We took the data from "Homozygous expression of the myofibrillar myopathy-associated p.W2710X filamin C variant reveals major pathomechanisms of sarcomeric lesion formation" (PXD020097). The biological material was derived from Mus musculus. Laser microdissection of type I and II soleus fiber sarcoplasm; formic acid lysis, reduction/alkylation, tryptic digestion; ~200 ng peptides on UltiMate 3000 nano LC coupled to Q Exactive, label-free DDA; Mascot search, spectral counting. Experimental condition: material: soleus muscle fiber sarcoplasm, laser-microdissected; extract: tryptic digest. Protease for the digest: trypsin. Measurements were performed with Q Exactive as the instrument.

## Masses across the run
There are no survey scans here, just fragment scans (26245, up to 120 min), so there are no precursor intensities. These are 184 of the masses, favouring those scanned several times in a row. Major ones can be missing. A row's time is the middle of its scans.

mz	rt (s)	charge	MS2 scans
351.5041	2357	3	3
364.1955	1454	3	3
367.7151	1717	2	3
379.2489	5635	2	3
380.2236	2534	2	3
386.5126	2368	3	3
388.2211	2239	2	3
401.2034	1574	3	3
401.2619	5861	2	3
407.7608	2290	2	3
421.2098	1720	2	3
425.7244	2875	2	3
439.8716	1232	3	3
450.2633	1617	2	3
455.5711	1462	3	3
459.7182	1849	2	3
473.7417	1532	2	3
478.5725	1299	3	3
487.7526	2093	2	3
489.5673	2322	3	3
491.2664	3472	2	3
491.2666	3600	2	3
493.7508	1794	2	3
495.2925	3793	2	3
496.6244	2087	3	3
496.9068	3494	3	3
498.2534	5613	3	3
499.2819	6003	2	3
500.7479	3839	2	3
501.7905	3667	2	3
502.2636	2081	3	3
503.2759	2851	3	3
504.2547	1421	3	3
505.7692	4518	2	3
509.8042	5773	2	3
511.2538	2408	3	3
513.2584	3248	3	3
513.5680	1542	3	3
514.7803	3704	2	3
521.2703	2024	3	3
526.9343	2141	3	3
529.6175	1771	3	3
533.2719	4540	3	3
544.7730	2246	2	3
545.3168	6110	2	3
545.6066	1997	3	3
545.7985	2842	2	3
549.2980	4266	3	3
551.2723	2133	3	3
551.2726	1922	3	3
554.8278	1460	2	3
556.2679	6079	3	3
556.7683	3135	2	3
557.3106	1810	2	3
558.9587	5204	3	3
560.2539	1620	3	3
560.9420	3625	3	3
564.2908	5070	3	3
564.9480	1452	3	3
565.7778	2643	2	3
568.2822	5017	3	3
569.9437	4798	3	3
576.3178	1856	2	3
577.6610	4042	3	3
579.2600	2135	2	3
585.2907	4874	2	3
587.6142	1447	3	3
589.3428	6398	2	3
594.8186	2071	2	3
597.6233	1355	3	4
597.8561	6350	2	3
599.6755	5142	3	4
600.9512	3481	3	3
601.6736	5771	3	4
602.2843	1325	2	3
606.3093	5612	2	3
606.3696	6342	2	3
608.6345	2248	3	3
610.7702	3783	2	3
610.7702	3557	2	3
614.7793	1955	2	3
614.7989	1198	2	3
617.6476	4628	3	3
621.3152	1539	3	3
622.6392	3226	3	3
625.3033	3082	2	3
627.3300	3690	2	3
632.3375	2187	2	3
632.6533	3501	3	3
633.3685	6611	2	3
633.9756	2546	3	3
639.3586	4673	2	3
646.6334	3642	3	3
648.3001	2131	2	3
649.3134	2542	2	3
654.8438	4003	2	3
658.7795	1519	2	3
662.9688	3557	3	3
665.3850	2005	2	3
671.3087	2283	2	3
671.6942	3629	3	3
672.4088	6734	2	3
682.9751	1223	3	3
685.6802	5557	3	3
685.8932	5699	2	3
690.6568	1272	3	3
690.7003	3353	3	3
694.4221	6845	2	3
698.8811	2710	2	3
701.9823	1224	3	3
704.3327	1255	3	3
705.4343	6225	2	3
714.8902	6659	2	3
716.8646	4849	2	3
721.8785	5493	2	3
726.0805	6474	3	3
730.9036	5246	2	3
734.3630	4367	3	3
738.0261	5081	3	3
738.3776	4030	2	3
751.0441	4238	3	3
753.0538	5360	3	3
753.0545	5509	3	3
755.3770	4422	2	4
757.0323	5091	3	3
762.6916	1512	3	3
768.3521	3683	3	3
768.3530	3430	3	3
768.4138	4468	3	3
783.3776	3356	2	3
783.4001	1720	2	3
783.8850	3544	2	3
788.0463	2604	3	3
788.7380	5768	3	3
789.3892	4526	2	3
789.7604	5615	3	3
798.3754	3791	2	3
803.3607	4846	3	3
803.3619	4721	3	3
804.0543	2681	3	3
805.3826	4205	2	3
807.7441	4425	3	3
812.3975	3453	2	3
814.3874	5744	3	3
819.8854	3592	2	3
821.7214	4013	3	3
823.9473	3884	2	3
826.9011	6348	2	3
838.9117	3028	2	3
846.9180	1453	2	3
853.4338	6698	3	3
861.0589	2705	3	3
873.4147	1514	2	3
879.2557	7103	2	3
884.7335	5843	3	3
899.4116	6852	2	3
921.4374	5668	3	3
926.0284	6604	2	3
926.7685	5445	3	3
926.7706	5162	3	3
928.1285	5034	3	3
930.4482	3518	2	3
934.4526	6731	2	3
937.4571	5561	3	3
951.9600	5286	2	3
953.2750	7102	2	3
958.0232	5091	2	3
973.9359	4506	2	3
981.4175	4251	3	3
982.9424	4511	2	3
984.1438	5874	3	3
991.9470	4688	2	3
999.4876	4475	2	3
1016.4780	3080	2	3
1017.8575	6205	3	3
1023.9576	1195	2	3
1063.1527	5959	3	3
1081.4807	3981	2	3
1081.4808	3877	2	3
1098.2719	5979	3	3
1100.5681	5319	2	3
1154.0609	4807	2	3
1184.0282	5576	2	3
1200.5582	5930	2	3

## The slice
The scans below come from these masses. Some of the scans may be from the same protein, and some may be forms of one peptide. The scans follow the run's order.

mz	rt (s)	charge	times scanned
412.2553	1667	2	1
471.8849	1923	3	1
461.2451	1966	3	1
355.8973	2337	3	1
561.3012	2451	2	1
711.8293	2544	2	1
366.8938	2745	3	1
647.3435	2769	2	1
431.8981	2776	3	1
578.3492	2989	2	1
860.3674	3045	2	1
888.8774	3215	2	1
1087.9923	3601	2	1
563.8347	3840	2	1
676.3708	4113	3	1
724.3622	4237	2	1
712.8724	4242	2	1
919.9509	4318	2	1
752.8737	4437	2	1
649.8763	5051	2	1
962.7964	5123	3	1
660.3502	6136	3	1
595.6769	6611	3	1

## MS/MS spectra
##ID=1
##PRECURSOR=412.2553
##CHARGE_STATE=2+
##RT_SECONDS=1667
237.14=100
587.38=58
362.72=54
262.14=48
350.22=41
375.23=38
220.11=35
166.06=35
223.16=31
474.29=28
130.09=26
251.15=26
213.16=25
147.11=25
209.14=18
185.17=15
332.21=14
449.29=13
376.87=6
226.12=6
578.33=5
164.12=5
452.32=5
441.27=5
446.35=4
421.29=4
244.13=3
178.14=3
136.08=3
Peak annotations: y1-NH3 = 130.09 | y1 = 147.11 | IV-CO internal = 185.17 | a2 = 209.14 | IV internal = 213.16 | HI-CO internal = 223.16 | b2 = 237.14 | y2-H2O = 244.13 | HI internal = 251.15 | y2 = 262.14 | b3-H2O = 332.21 | b3 = 350.22 | y6^2+ = 362.72 | y3 = 375.23 | a4 = 421.29 | IVID internal = 441.27 | b4 = 449.29 | y4 = 474.29 | y5 = 587.38
Candidate: VHIVIDK
Match probability: 0.99
Not ruled out: none
Source protein: Titin (Ttn, A2ASS6)

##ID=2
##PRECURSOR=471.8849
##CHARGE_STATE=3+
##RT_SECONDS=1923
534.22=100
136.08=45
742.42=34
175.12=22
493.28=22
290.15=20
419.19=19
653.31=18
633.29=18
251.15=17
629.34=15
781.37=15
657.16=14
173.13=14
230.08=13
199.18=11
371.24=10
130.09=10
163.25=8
Peak annotations: y1 = 175.12 | b2 = 251.15 | y2 = 290.15 | y3 = 419.19 | b4 = 493.28 | y4 = 534.22 | y5 = 633.29 | b5 = 653.31 | b6 = 781.37
Candidate: IHLEC(cam)QVDEDR
Match probability: 0.99
Not ruled out: none
Source protein: Titin (Ttn, A2ASS6)

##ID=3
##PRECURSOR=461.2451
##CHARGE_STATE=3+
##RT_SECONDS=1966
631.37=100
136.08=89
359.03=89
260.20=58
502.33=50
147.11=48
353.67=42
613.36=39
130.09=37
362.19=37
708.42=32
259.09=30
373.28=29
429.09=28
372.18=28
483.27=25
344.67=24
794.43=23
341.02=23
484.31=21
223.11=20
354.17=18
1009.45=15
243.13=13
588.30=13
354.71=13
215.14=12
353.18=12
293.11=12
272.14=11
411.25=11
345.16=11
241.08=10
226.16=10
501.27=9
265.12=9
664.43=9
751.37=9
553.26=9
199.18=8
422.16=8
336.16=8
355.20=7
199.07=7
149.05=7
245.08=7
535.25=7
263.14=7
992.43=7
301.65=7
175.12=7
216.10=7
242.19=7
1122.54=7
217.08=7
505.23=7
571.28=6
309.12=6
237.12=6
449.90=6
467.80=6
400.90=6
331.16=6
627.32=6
Peak annotations: y1-NH3 = 130.09 | imm(Y) = 136.08 | y1 = 147.11 | ES-H2O internal = 199.07 | EL-CO internal = 215.14 | ES internal = 217.08 | EE-H2O internal = 241.08 | y2-H2O = 242.19 | EL internal = 243.13 | DE internal = 245.08 | EE internal = 259.09 | y2 = 260.20 | YE-CO internal = 265.12 | YE internal = 293.11 | EEL-H2O internal = 354.17 | b3-NH3 = 355.20 | EEL internal = 372.18 | y3 = 373.28 | YEE internal = 422.16 | y4-H2O = 484.31 | b4 = 501.27 | y4 = 502.33 | b8^2+ = 505.23 | b9-NH3^2+ = 553.26 | b5-NH3 = 571.28 | b5 = 588.30 | y5-H2O = 613.36 | y10^2+ = 627.32 | y5 = 631.37 | b6 = 751.37 | y6 = 794.43 | b8-NH3 = 992.43 | b8 = 1009.45 | b9 = 1122.54
Candidate: KKDESYEELLK
Match probability: 0.99
Not ruled out: none
Source protein: Titin (Ttn, A2ASS6)

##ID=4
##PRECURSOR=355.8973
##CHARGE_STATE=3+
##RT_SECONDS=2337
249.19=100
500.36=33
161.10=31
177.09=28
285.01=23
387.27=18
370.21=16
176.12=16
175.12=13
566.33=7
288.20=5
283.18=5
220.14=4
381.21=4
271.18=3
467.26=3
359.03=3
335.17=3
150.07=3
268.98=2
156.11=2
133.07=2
Peak annotations: y1 = 175.12 | y2-NH3 = 271.18 | b2 = 283.18 | y2 = 288.20 | b3 = 370.21 | PSPV internal = 381.21 | y3 = 387.27 | b4 = 467.26 | y4 = 500.36 | b5 = 566.33
Candidate: (cam)-KPSPVLVLR
Match probability: 0.60
Not ruled out: K(cam)PSPVLVLR (prob. 0.10)
Source protein: Titin (Ttn, A2ASS6), if the peptide is right

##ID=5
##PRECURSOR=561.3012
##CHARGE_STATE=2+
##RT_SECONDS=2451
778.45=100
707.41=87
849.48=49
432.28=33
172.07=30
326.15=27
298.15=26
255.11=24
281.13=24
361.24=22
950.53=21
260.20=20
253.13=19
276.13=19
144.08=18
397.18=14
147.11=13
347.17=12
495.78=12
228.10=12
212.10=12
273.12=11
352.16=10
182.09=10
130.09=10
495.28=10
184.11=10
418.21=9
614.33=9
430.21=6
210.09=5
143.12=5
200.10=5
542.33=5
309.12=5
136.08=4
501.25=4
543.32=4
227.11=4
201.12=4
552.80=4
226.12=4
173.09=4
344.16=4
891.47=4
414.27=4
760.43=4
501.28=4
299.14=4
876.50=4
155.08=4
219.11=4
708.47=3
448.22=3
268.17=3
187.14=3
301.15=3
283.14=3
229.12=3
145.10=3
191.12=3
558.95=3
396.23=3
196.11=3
Peak annotations: y1-NH3 = 130.09 | a2 = 144.08 | TA-CO internal = 145.10 | y1 = 147.11 | TA-H2O internal = 155.08 | b2 = 172.07 | TA internal = 173.09 | AF-CO internal = 191.12 | QA internal = 200.10 | AF internal = 219.11 | b3-H2O = 255.11 | y2 = 260.20 | b3 = 273.12 | FQ internal = 276.13 | QAT-H2O internal = 283.14 | QAT internal = 301.15 | b4-H2O = 326.15 | b4 = 344.16 | AFQ internal = 347.17 | y3 = 361.24 | b5-H2O = 397.18 | y4-H2O = 414.27 | AAFQ internal = 418.21 | y4 = 432.28 | FQAT internal = 448.22 | y10-H2O^2+ = 495.28 | y10-H2O^2+ iso1 = 495.78 | y5-H2O = 542.33 | y5-NH3 = 543.32 | y6 = 707.41 | y7-H2O = 760.43 | y7 = 778.45 | y8 = 849.48 | y9 = 950.53
Candidate: (cam)-GGTAAFQATLK
Match probability: 0.70
Not ruled out: none
Source protein: Titin (Ttn, A2ASS6), if the peptide is right

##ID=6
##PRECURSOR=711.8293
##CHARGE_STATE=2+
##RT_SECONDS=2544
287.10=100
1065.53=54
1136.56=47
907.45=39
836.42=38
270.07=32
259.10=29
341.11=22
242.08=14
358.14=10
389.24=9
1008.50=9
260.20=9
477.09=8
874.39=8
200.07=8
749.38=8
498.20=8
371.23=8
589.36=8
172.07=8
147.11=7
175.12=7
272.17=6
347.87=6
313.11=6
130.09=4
Peak annotations: y1-NH3 = 130.09 | y1 = 147.11 | b1 = 172.07 | a2 = 259.10 | y2 = 260.20 | b2-NH3 = 270.07 | b2 = 287.10 | b3-NH3 = 341.11 | b3 = 358.14 | y3-H2O = 371.23 | y3 = 389.24 | b5-H2O = 498.20 | y5 = 589.36 | y6 = 749.38 | y7 = 836.42 | y8 = 907.45 | y9 = 1008.50 | y10 = 1065.53 | y11 = 1136.56
Candidate: (cam)-NDAGTASC(cam)SIELK
Match probability: 0.70
Not ruled out: ND(cam)AGTASC(cam)SIELK (prob. 0.10)
Source protein: Titin (Ttn, A2ASS6), if the peptide is right

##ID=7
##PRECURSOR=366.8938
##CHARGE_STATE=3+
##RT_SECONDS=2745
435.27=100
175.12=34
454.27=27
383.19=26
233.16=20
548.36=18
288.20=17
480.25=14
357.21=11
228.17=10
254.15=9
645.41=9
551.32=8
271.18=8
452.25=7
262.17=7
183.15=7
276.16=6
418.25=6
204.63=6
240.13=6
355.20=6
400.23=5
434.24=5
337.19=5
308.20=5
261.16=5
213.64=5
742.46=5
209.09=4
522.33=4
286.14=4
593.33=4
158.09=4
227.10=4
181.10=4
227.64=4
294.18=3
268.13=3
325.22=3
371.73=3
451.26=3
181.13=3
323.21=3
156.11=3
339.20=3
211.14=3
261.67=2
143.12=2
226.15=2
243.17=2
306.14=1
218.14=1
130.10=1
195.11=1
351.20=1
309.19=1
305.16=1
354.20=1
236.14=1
Peak annotations: y1-NH3 = 158.09 | y1 = 175.12 | PP internal = 195.11 | EP-H2O internal = 209.09 | b2-NH3 = 211.14 | y3^2+ = 218.14 | EP internal = 227.10 | b4^2+ = 227.64 | b2 = 228.17 | IF-CO internal = 233.16 | IF internal = 261.16 | y2-NH3 = 271.18 | b5^2+ = 276.16 | y2 = 288.20 | PPI internal = 308.20 | y5^2+ = 323.21 | KEP-H2O internal = 337.19 | b3-H2O = 339.20 | KEP internal = 355.20 | b3 = 357.21 | y6^2+ = 371.73 | y3-NH3 = 418.25 | y3 = 435.27 | KEPP internal = 452.25 | b4 = 454.27 | y4 = 548.36 | b5 = 551.32 | y5 = 645.41 | y6 = 742.46
Candidate: VKEPPIFIR
Match probability: 0.99
Not ruled out: none
Source protein: Titin (Ttn, A2ASS6)

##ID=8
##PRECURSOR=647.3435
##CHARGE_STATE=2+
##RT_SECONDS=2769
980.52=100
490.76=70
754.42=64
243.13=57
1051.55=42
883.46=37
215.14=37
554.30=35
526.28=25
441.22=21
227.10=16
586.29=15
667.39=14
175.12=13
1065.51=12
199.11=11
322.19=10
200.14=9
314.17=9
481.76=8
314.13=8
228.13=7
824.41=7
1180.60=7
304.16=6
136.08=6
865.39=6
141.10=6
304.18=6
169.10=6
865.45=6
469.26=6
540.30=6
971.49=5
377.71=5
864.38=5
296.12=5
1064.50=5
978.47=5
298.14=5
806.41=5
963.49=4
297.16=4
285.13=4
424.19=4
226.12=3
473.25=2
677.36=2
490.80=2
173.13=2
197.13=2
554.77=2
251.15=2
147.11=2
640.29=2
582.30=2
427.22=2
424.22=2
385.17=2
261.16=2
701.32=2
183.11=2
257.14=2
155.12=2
Peak annotations: AP-CO internal = 141.10 | AP internal = 169.10 | y1 = 175.12 | PE-CO internal = 199.11 | a2 = 215.14 | PE internal = 227.10 | b2 = 243.13 | LH internal = 251.15 | PES-H2O internal = 296.12 | EAP internal = 298.14 | y2 = 304.16 | PES internal = 314.13 | b3 = 314.17 | y6^2+ = 377.71 | APES internal = 385.17 | y3-NH3 = 424.19 | PESI internal = 427.22 | y3 = 441.22 | y8-H2O^2+ = 481.76 | y8^2+ = 490.76 | y9^2+ = 526.28 | y4 = 554.30 | y5 = 667.39 | PESILH internal = 677.36 | y6 = 754.42 | y7-H2O = 865.45 | y7 = 883.46 | y8-NH3 = 963.49 | y8 = 980.52 | y9 = 1051.55 | y10 = 1180.60
Candidate: LEAPESILHER
Match probability: 0.99
Not ruled out: none
Source protein: Titin (Ttn, A2ASS6)

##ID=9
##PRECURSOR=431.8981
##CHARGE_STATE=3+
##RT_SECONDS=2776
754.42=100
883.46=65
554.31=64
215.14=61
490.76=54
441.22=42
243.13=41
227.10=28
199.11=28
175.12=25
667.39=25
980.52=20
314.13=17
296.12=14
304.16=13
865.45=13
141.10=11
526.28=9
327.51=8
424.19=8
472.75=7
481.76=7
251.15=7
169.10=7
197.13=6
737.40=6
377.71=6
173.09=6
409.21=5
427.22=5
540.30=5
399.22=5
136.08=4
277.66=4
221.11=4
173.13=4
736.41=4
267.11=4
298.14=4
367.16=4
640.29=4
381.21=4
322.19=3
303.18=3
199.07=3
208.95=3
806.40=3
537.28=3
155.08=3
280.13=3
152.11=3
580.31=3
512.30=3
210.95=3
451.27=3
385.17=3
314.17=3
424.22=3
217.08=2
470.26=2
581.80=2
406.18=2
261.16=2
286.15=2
Same neutral mass as scan 8, in a different charge state and at about the same time. Shared peaks include that scan's y4, y5, y6, y6^2+, y7, y8, y8^2+ and y9^2+.
Peak annotations: AP-CO internal = 141.10 | AP internal = 169.10 | y1 = 175.12 | ES-H2O internal = 199.07 | PE-CO internal = 199.11 | a2 = 215.14 | ES internal = 217.08 | y3^2+ = 221.11 | PE internal = 227.10 | b2 = 243.13 | LH internal = 251.15 | HE internal = 267.11 | y4^2+ = 277.66 | EAP-H2O internal = 280.13 | y2-H2O = 286.15 | PES-H2O internal = 296.12 | EAP internal = 298.14 | y2 = 304.16 | PES internal = 314.13 | b3 = 314.17 | y8^3+ = 327.51 | y6^2+ = 377.71 | APES internal = 385.17 | y3-NH3 = 424.19 | PESI internal = 427.22 | y3 = 441.22 | SILH internal = 451.27 | y8-H2O^2+ = 481.76 | y8^2+ = 490.76 | y9^2+ = 526.28 | y4-NH3 = 537.28 | y4 = 554.31 | y10-H2O^2+ = 581.80 | y5 = 667.39 | y6-H2O = 736.41 | y6-NH3 = 737.40 | y6 = 754.42 | y7-H2O = 865.45 | y7 = 883.46 | y8 = 980.52
Candidate: LEAPESILHER
Match probability: 0.99
Not ruled out: none
Source protein: Titin (Ttn, A2ASS6)

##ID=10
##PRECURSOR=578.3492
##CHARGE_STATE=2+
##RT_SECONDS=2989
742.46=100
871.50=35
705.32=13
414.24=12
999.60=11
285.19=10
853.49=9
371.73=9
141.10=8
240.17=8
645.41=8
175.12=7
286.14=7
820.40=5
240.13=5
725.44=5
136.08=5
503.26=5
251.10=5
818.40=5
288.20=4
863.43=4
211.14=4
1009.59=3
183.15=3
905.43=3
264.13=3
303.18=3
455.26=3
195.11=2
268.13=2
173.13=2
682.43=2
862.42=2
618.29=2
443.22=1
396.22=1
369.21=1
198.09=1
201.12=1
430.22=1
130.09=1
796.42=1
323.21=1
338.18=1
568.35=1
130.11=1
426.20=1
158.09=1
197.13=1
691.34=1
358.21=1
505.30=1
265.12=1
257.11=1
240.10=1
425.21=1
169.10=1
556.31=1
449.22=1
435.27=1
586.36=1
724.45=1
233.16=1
Relative to scan 7, the neutral mass is about 57.02 Da heavier. The peaks in common include scan 7's y1, y2, y3, y5, y5^2+, y6 and y6^2+. Moved by the same mass: scan 7's b2 to 285.19, b3 to 414.24.
Peak annotations: y1-NH3 = 158.09 | y1 = 175.12 | PI-CO internal = 183.15 | PP internal = 195.11 | PI internal = 211.14 | b2 = 285.19 | y2 = 288.20 | y5^2+ = 323.21 | PIF internal = 358.21 | y6^2+ = 371.73 | b3-H2O = 396.22 | b3 = 414.24 | y3 = 435.27 | PPIF internal = 455.26 | PPIFI internal = 568.35 | y5 = 645.41 | y6-NH3 = 725.44 | y6 = 742.46 | y7-H2O = 853.49 | y7 = 871.50 | y8 = 999.60
Candidate: (cam)-VKEPPIFIR
Match probability: 0.90
Not ruled out: none
Source protein: Titin (Ttn, A2ASS6)

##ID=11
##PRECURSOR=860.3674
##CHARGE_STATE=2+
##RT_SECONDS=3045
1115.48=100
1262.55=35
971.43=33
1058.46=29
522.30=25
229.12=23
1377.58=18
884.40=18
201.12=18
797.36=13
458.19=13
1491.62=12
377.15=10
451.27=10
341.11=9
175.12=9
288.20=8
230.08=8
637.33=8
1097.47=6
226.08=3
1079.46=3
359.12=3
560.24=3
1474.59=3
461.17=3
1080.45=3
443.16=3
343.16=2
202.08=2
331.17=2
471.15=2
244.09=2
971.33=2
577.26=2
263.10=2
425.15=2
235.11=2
Peak annotations: y1 = 175.12 | a2 = 201.12 | ND-CO internal = 202.08 | EN-H2O internal = 226.08 | b2 = 229.12 | ND internal = 230.08 | AY internal = 235.11 | EN internal = 244.09 | DF internal = 263.10 | y2 = 288.20 | END-H2O internal = 341.11 | b3 = 343.16 | END internal = 359.12 | NDF internal = 377.15 | y3 = 451.27 | b4 = 458.19 | y4 = 522.30 | y5 = 637.33 | y6 = 797.36 | y7 = 884.40 | y8 = 971.43 | y9 = 1058.46 | y10-H2O = 1097.47 | y10 = 1115.48 | y11 = 1262.55 | y12 = 1377.58 | y13-NH3 = 1474.59 | y13 = 1491.62
Candidate: VENDFGSSSC(cam)DAYLR
Match probability: 0.99
Not ruled out: none
Source protein: Titin (Ttn, A2ASS6)

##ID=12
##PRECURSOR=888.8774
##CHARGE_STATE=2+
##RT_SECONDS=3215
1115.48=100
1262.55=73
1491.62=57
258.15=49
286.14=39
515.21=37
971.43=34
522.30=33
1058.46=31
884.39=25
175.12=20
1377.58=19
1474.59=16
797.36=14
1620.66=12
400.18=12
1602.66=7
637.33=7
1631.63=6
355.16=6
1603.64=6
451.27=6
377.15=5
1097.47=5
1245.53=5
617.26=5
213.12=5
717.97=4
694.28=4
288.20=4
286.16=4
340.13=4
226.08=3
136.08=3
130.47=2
Relative to scan 11, the neutral mass is about 57.02 Da heavier. The peaks in common include scan 11's y6, y7, y8, y9, y10, y11, y12 and y13. Shifted by that mass: scan 11's b2 to 286.14, b3 to 400.18, b4 to 515.21.
Peak annotations: imm(Y) = 136.08 | y1 = 175.12 | a2 = 258.15 | b2 = 286.14 | y2 = 288.20 | NDF internal = 377.15 | b3 = 400.18 | y3 = 451.27 | b4 = 515.21 | y4 = 522.30 | y5 = 637.33 | y6 = 797.36 | y7 = 884.39 | y8 = 971.43 | y9 = 1058.46 | y10-H2O = 1097.47 | y10 = 1115.48 | y11-NH3 = 1245.53 | y11 = 1262.55 | y12 = 1377.58 | y13-NH3 = 1474.59 | y13 = 1491.62 | y14-NH3 = 1603.64 | y14 = 1620.66
Candidate: (cam)-VENDFGSSSC(cam)DAYLR
Match probability: 0.80
Not ruled out: none
Source protein: Titin (Ttn, A2ASS6), if the peptide is right

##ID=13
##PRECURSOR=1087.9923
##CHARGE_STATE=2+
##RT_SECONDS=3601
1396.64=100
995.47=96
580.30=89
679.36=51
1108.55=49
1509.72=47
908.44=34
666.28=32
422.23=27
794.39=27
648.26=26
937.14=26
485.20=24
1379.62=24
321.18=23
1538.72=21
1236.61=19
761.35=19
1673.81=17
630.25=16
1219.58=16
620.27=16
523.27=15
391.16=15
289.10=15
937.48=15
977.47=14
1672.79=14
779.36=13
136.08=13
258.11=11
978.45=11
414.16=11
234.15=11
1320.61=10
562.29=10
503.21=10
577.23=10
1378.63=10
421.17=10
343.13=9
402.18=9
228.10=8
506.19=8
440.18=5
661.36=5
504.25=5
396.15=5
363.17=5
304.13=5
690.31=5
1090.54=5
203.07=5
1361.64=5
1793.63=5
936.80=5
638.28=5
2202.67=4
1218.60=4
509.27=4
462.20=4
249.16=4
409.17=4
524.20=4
Peak annotations: imm(Y) = 136.08 | DS internal = 203.07 | y2 = 234.15 | b3 = 258.11 | C(cam)Q internal = 289.10 | y3 = 321.18 | IC(cam)Q internal = 402.18 | SGTY internal = 409.17 | y4 = 422.23 | b6-H2O = 485.20 | b6 = 503.21 | y5 = 523.27 | y6-H2O = 562.29 | y6 = 580.30 | a7 = 638.28 | b7-H2O = 648.26 | y7-H2O = 661.36 | b7 = 666.28 | y7 = 679.36 | y13-NH3^2+ = 690.31 | b8-H2O = 761.35 | b8 = 779.36 | y8 = 794.39 | y9 = 908.44 | y10 = 995.47 | y11-H2O = 1090.54 | y11 = 1108.55 | y12-H2O = 1218.60 | y12-NH3 = 1219.58 | y12 = 1236.61 | y13-H2O = 1378.63 | y13-NH3 = 1379.62 | y13 = 1396.64 | y14 = 1509.72 | y15 = 1672.79 | y15 iso1 = 1673.81
Candidate: AADSGTYIC(cam)QLSNDVGTTSSK
Match probability: 0.99
Not ruled out: none
Source protein: Titin (Ttn, A2ASS6)

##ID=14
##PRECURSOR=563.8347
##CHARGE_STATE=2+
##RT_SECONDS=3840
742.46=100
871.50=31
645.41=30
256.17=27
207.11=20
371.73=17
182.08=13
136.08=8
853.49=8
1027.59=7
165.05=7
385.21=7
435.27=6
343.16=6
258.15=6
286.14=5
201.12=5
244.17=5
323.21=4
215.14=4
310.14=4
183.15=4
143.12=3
Compared with scan 7, the neutral mass is about 28.00 Da heavier. Shared peaks include that scan's y3, y5, y5^2+, y6 and y6^2+. Moved by the same mass: scan 7's b2 to 256.17, b3 to 385.21.
Peak annotations: b2 = 256.17 | K(fo)E-CO internal = 258.15 | K(fo)E internal = 286.14 | y5^2+ = 323.21 | y6^2+ = 371.73 | b3 = 385.21 | y3 = 435.27 | y5 = 645.41 | y6 = 742.46 | y7-H2O = 853.49 | y7 = 871.50 | y8 = 1027.59
Candidate: VK(fo)EPPIFIR
Match probability: 0.85
Not ruled out: none
Source protein: Titin (Ttn, A2ASS6)

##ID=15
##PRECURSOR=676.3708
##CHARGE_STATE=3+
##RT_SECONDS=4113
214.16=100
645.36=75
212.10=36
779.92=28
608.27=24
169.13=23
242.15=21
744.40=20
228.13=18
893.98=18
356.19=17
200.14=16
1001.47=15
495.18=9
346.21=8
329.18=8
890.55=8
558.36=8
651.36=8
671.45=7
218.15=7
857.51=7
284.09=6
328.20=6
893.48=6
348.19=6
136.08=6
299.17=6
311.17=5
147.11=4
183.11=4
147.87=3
Peak annotations: y1 = 147.11 | y2-H2O = 200.14 | a2 = 214.16 | y2 = 218.15 | IN internal = 228.13 | b2 = 242.15 | NIA internal = 299.17 | a3 = 328.20 | y3-NH3 = 329.18 | y3 = 346.21 | b3 = 356.19 | y5 = 558.36 | y12^2+ = 651.36 | y6 = 671.45 | y14^2+ = 744.40 | y15^2+ = 779.92 | y17^2+ = 893.48
Candidate: (cam)-AINIAGETSSHAFLLVQAK
Match probability: 0.70
Not ruled out: none
Source protein: Titin (Ttn, A2ASS6), if the peptide is right

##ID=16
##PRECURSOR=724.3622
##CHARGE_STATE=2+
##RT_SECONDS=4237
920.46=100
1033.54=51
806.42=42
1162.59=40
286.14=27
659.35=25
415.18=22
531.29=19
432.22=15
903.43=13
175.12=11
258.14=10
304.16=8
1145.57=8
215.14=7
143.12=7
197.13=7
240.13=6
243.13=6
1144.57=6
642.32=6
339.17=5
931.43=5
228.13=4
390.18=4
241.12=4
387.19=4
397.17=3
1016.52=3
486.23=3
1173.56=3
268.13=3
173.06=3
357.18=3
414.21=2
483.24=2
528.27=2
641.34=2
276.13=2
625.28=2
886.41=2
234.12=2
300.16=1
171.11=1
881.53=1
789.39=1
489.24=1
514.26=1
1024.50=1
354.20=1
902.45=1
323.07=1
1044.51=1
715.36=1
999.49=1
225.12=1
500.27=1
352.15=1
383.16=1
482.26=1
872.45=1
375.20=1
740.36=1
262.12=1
Peak annotations: GI-CO internal = 143.12 | GI internal = 171.11 | b2 = 173.06 | y1 = 175.12 | IE-CO internal = 215.14 | IE-H2O internal = 225.12 | IN internal = 228.13 | NF-CO internal = 234.12 | IE internal = 243.13 | a3 = 258.14 | NF internal = 262.12 | b3-H2O = 268.13 | FQ internal = 276.13 | b3 = 286.14 | GIE internal = 300.16 | y2 = 304.16 | EIN-H2O internal = 339.17 | EIN internal = 357.18 | INF internal = 375.20 | a4 = 387.19 | NFQ internal = 390.18 | b4-H2O = 397.17 | y3-H2O = 414.21 | b4 = 415.18 | y3 = 432.22 | NFQV internal = 489.24 | a5 = 500.27 | y4-NH3 = 514.26 | b5 = 528.27 | y4 = 531.29 | b6-NH3 = 625.28 | y5-H2O = 641.34 | y5 = 659.35 | parent-H2O^2+ = 715.36 | y6 = 806.42 | y7-H2O = 902.45 | y7-NH3 = 903.43 | y7 = 920.46 | b9-NH3 = 999.49 | y8 = 1033.54 | b10 = 1144.57 | b10 iso1 = 1145.57 | y9 = 1162.59
Candidate: DGIEINFQVQER
Match probability: 0.99
Not ruled out: none
Source protein: Titin (Ttn, A2ASS6)

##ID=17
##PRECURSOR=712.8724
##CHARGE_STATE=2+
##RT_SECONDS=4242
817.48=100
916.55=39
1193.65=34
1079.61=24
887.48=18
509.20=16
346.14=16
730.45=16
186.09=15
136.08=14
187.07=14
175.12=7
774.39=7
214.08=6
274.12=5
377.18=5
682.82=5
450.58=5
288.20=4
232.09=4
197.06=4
Peak annotations: imm(Y) = 136.08 | y1 = 175.12 | b2-H2O = 214.08 | b2 = 232.09 | y2 = 288.20 | b3 = 346.14 | NYV internal = 377.18 | b4 = 509.20 | y6 = 730.45 | y7 = 817.48 | y8 = 916.55 | y9 = 1079.61 | y10 = 1193.65
Candidate: (cam)-SSNYVSSLEILR
Match probability: 0.70
Not ruled out: none
Source protein: Titin (Ttn, A2ASS6), if the peptide is right

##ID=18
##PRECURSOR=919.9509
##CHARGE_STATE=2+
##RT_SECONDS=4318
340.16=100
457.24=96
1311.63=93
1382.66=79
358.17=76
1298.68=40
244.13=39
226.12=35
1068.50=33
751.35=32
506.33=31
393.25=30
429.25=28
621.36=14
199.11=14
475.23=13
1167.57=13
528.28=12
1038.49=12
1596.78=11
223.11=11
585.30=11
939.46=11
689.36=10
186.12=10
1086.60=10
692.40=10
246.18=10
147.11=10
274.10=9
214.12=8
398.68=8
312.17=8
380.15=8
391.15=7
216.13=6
Peak annotations: y1 = 147.11 | NV-CO internal = 186.12 | NV internal = 214.12 | a2 = 216.13 | b2-H2O = 226.12 | b2 = 244.13 | y2 = 246.18 | SAD internal = 274.10 | b3-H2O = 340.16 | b3 = 358.17 | y3 = 393.25 | a4 = 429.25 | b4 = 457.24 | y4 = 506.33 | b5 = 528.28 | b6 = 585.30 | y5 = 621.36 | y6 = 692.40 | y8 = 939.46 | y9 = 1068.50 | y10 = 1167.57 | y12 = 1311.63 | y13 = 1382.66
Candidate: (cam)-VSNVAGSVEC(cam)SADLFVK
Match probability: 0.75
Not ruled out: none
Source protein: Titin (Ttn, A2ASS6), if the peptide is right

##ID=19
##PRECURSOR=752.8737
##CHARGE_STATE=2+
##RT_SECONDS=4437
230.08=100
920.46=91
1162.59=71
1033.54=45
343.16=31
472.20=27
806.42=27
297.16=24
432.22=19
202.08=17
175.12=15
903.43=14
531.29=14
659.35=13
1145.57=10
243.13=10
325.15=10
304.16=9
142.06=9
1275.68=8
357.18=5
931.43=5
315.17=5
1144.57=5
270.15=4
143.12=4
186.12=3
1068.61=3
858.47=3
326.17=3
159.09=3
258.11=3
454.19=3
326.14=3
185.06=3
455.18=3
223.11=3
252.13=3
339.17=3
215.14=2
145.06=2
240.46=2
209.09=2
Peak annotations: a1 = 145.06 | y1 = 175.12 | a2 = 202.08 | IE-CO internal = 215.14 | b2 = 230.08 | IE internal = 243.13 | QE internal = 258.11 | y2 = 304.16 | a3 = 315.17 | b3-H2O = 325.15 | EIN-H2O internal = 339.17 | b3 = 343.16 | EIN internal = 357.18 | y3 = 432.22 | b4-H2O = 454.19 | b4 = 472.20 | y4 = 531.29 | y5 = 659.35 | y6 = 806.42 | y7-NH3 = 903.43 | y7 = 920.46 | y8 = 1033.54 | y9-H2O = 1144.57 | y9-NH3 = 1145.57 | y9 = 1162.59 | y10 = 1275.68
Candidate: (cam)-DGIEINFQVQER
Match probability: 0.40
Not ruled out: D(cam)GIEINFQVQER (prob. 0.20)
Source protein: Titin (Ttn, A2ASS6), if the peptide is right

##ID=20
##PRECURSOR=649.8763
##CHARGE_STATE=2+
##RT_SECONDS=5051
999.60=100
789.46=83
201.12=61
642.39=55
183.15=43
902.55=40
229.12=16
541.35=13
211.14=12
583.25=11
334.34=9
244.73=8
Peak annotations: PL-CO internal = 183.15 | a2 = 201.12 | PL internal = 211.14 | b2 = 229.12 | y4 = 541.35 | y5 = 642.39 | y6 = 789.46 | y7 = 902.55 | y8 = 999.60
Candidate: DIAPLFTK(fo)PLR
Match probability: 0.90
Not ruled out: none
Source protein: Titin (Ttn, A2ASS6)

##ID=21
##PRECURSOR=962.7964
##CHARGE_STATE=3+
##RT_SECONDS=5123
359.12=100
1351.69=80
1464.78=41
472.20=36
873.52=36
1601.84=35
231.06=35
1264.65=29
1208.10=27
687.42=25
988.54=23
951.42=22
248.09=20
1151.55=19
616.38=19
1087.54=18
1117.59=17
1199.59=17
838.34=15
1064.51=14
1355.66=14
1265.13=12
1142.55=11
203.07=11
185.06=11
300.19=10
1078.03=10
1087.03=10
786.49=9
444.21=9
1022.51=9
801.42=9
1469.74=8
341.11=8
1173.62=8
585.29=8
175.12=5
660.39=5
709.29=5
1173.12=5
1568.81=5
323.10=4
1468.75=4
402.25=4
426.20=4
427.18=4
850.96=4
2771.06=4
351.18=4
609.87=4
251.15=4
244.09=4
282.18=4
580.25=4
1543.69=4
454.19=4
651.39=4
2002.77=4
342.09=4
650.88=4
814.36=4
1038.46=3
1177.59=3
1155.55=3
Peak annotations: y1 = 175.12 | a2 = 203.07 | b2 = 231.06 | DQ internal = 244.09 | HI internal = 251.15 | b3-H2O = 341.11 | b3-NH3 = 342.09 | NVH internal = 351.18 | b3 = 359.12 | y3 = 402.25 | a4 = 444.21 | b4-H2O = 454.19 | b4 = 472.20 | b5 = 585.29 | y5 = 616.38 | y6 = 687.42 | y7 = 786.49 | y14^2+ = 801.42 | y15^2+ = 850.96 | y8 = 873.52 | y9 = 988.54 | y18^2+ = 1022.51 | y19-H2O^2+ = 1078.03 | y19^2+ = 1087.03 | y19^2+ iso1 = 1087.54 | y10 = 1117.59 | y20-H2O^2+ = 1142.55 | y20^2+ = 1151.55 | y21-NH3^2+ = 1199.59 | y21^2+ = 1208.10 | y11 = 1264.65 | y12 = 1351.69 | y13 = 1464.78 | y14 = 1601.84
Candidate: DDQILEENDNVHISFEDSVATLQVR
Match probability: 0.99
Not ruled out: none
Source protein: Titin (Ttn, A2ASS6)

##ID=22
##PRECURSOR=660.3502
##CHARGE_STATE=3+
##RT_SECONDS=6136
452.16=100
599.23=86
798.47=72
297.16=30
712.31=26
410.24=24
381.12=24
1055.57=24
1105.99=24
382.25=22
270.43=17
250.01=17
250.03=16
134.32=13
Peak annotations: PAQ internal = 297.16 | b2 = 381.12 | PAQI internal = 410.24 | b3 = 452.16 | b4 = 599.23 | b5 = 712.31 | y7 = 798.47 | y9 = 1055.57
Candidate: (cam)-C(cam)YAFLLVQEPAQIIEK
Match probability: 0.40
Not ruled out: none
Source protein: Titin (Ttn, A2ASS6), if the peptide is right

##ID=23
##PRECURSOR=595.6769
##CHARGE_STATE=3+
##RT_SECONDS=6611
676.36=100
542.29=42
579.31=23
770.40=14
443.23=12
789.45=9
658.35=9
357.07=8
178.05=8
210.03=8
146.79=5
Peak annotations: b4 = 443.23 | b5 = 542.29 | y5 = 579.31 | y6-H2O = 658.35 | y6 = 676.36 | b7 = 770.40 | y7 = 789.45
Candidate: (cam)-ASINVLDLIIPPSFTK
Match probability: 0.40
Not ruled out: none
Source protein: Titin (Ttn, A2ASS6), if the peptide is right

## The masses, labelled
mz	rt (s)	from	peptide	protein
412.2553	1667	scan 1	VHIVIDK	Ttn
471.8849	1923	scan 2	IHLEC(cam)QVDEDR	Ttn
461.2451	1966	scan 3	KKDESYEELLK	Ttn
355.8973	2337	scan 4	(cam)-KPSPVLVLR (uncertain)	Ttn, if the peptide is right
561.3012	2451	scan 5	(cam)-GGTAAFQATLK (uncertain)	Ttn, if the peptide is right
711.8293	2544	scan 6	(cam)-NDAGTASC(cam)SIELK (uncertain)	Ttn, if the peptide is right
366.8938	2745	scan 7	VKEPPIFIR	Ttn
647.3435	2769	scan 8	LEAPESILHER	Ttn
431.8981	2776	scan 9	LEAPESILHER	Ttn
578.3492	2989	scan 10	(cam)-VKEPPIFIR	Ttn
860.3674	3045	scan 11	VENDFGSSSC(cam)DAYLR	Ttn
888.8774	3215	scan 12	(cam)-VENDFGSSSC(cam)DAYLR (uncertain)	Ttn, if the peptide is right
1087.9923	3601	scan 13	AADSGTYIC(cam)QLSNDVGTTSSK	Ttn
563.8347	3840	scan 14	VK(fo)EPPIFIR	Ttn
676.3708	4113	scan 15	(cam)-AINIAGETSSHAFLLVQAK (uncertain)	Ttn, if the peptide is right
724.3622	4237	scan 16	DGIEINFQVQER	Ttn
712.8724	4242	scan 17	(cam)-SSNYVSSLEILR (uncertain)	Ttn, if the peptide is right
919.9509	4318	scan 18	(cam)-VSNVAGSVEC(cam)SADLFVK (uncertain)	Ttn, if the peptide is right
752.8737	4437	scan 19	(cam)-DGIEINFQVQER (only a guess)	Ttn, if the peptide is right
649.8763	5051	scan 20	DIAPLFTK(fo)PLR	Ttn
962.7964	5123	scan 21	DDQILEENDNVHISFEDSVATLQVR	Ttn
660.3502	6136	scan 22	(cam)-C(cam)YAFLLVQEPAQIIEK (only a guess)	Ttn, if the peptide is right
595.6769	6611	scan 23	(cam)-ASINVLDLIIPPSFTK (only a guess)	Ttn, if the peptide is right

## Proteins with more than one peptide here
- Scans 1, 2, 3, 7, 8, 9, 10, 11, 13, 14, 16, 20 and 21: 10 peptides of Titin (Ttn, A2ASS6). These scans cover residues 2028-2038, 2407-2413, 3188-3199, 3439-3449, 4549-4559, 4998-5008, 5720-5740, 5839-5847, 5972-5996 and 6103-6117 of its 35213 residues. Scans 4, 5, 6, 12, 15, 17, 18, 19, 22 and 23 may belong here too.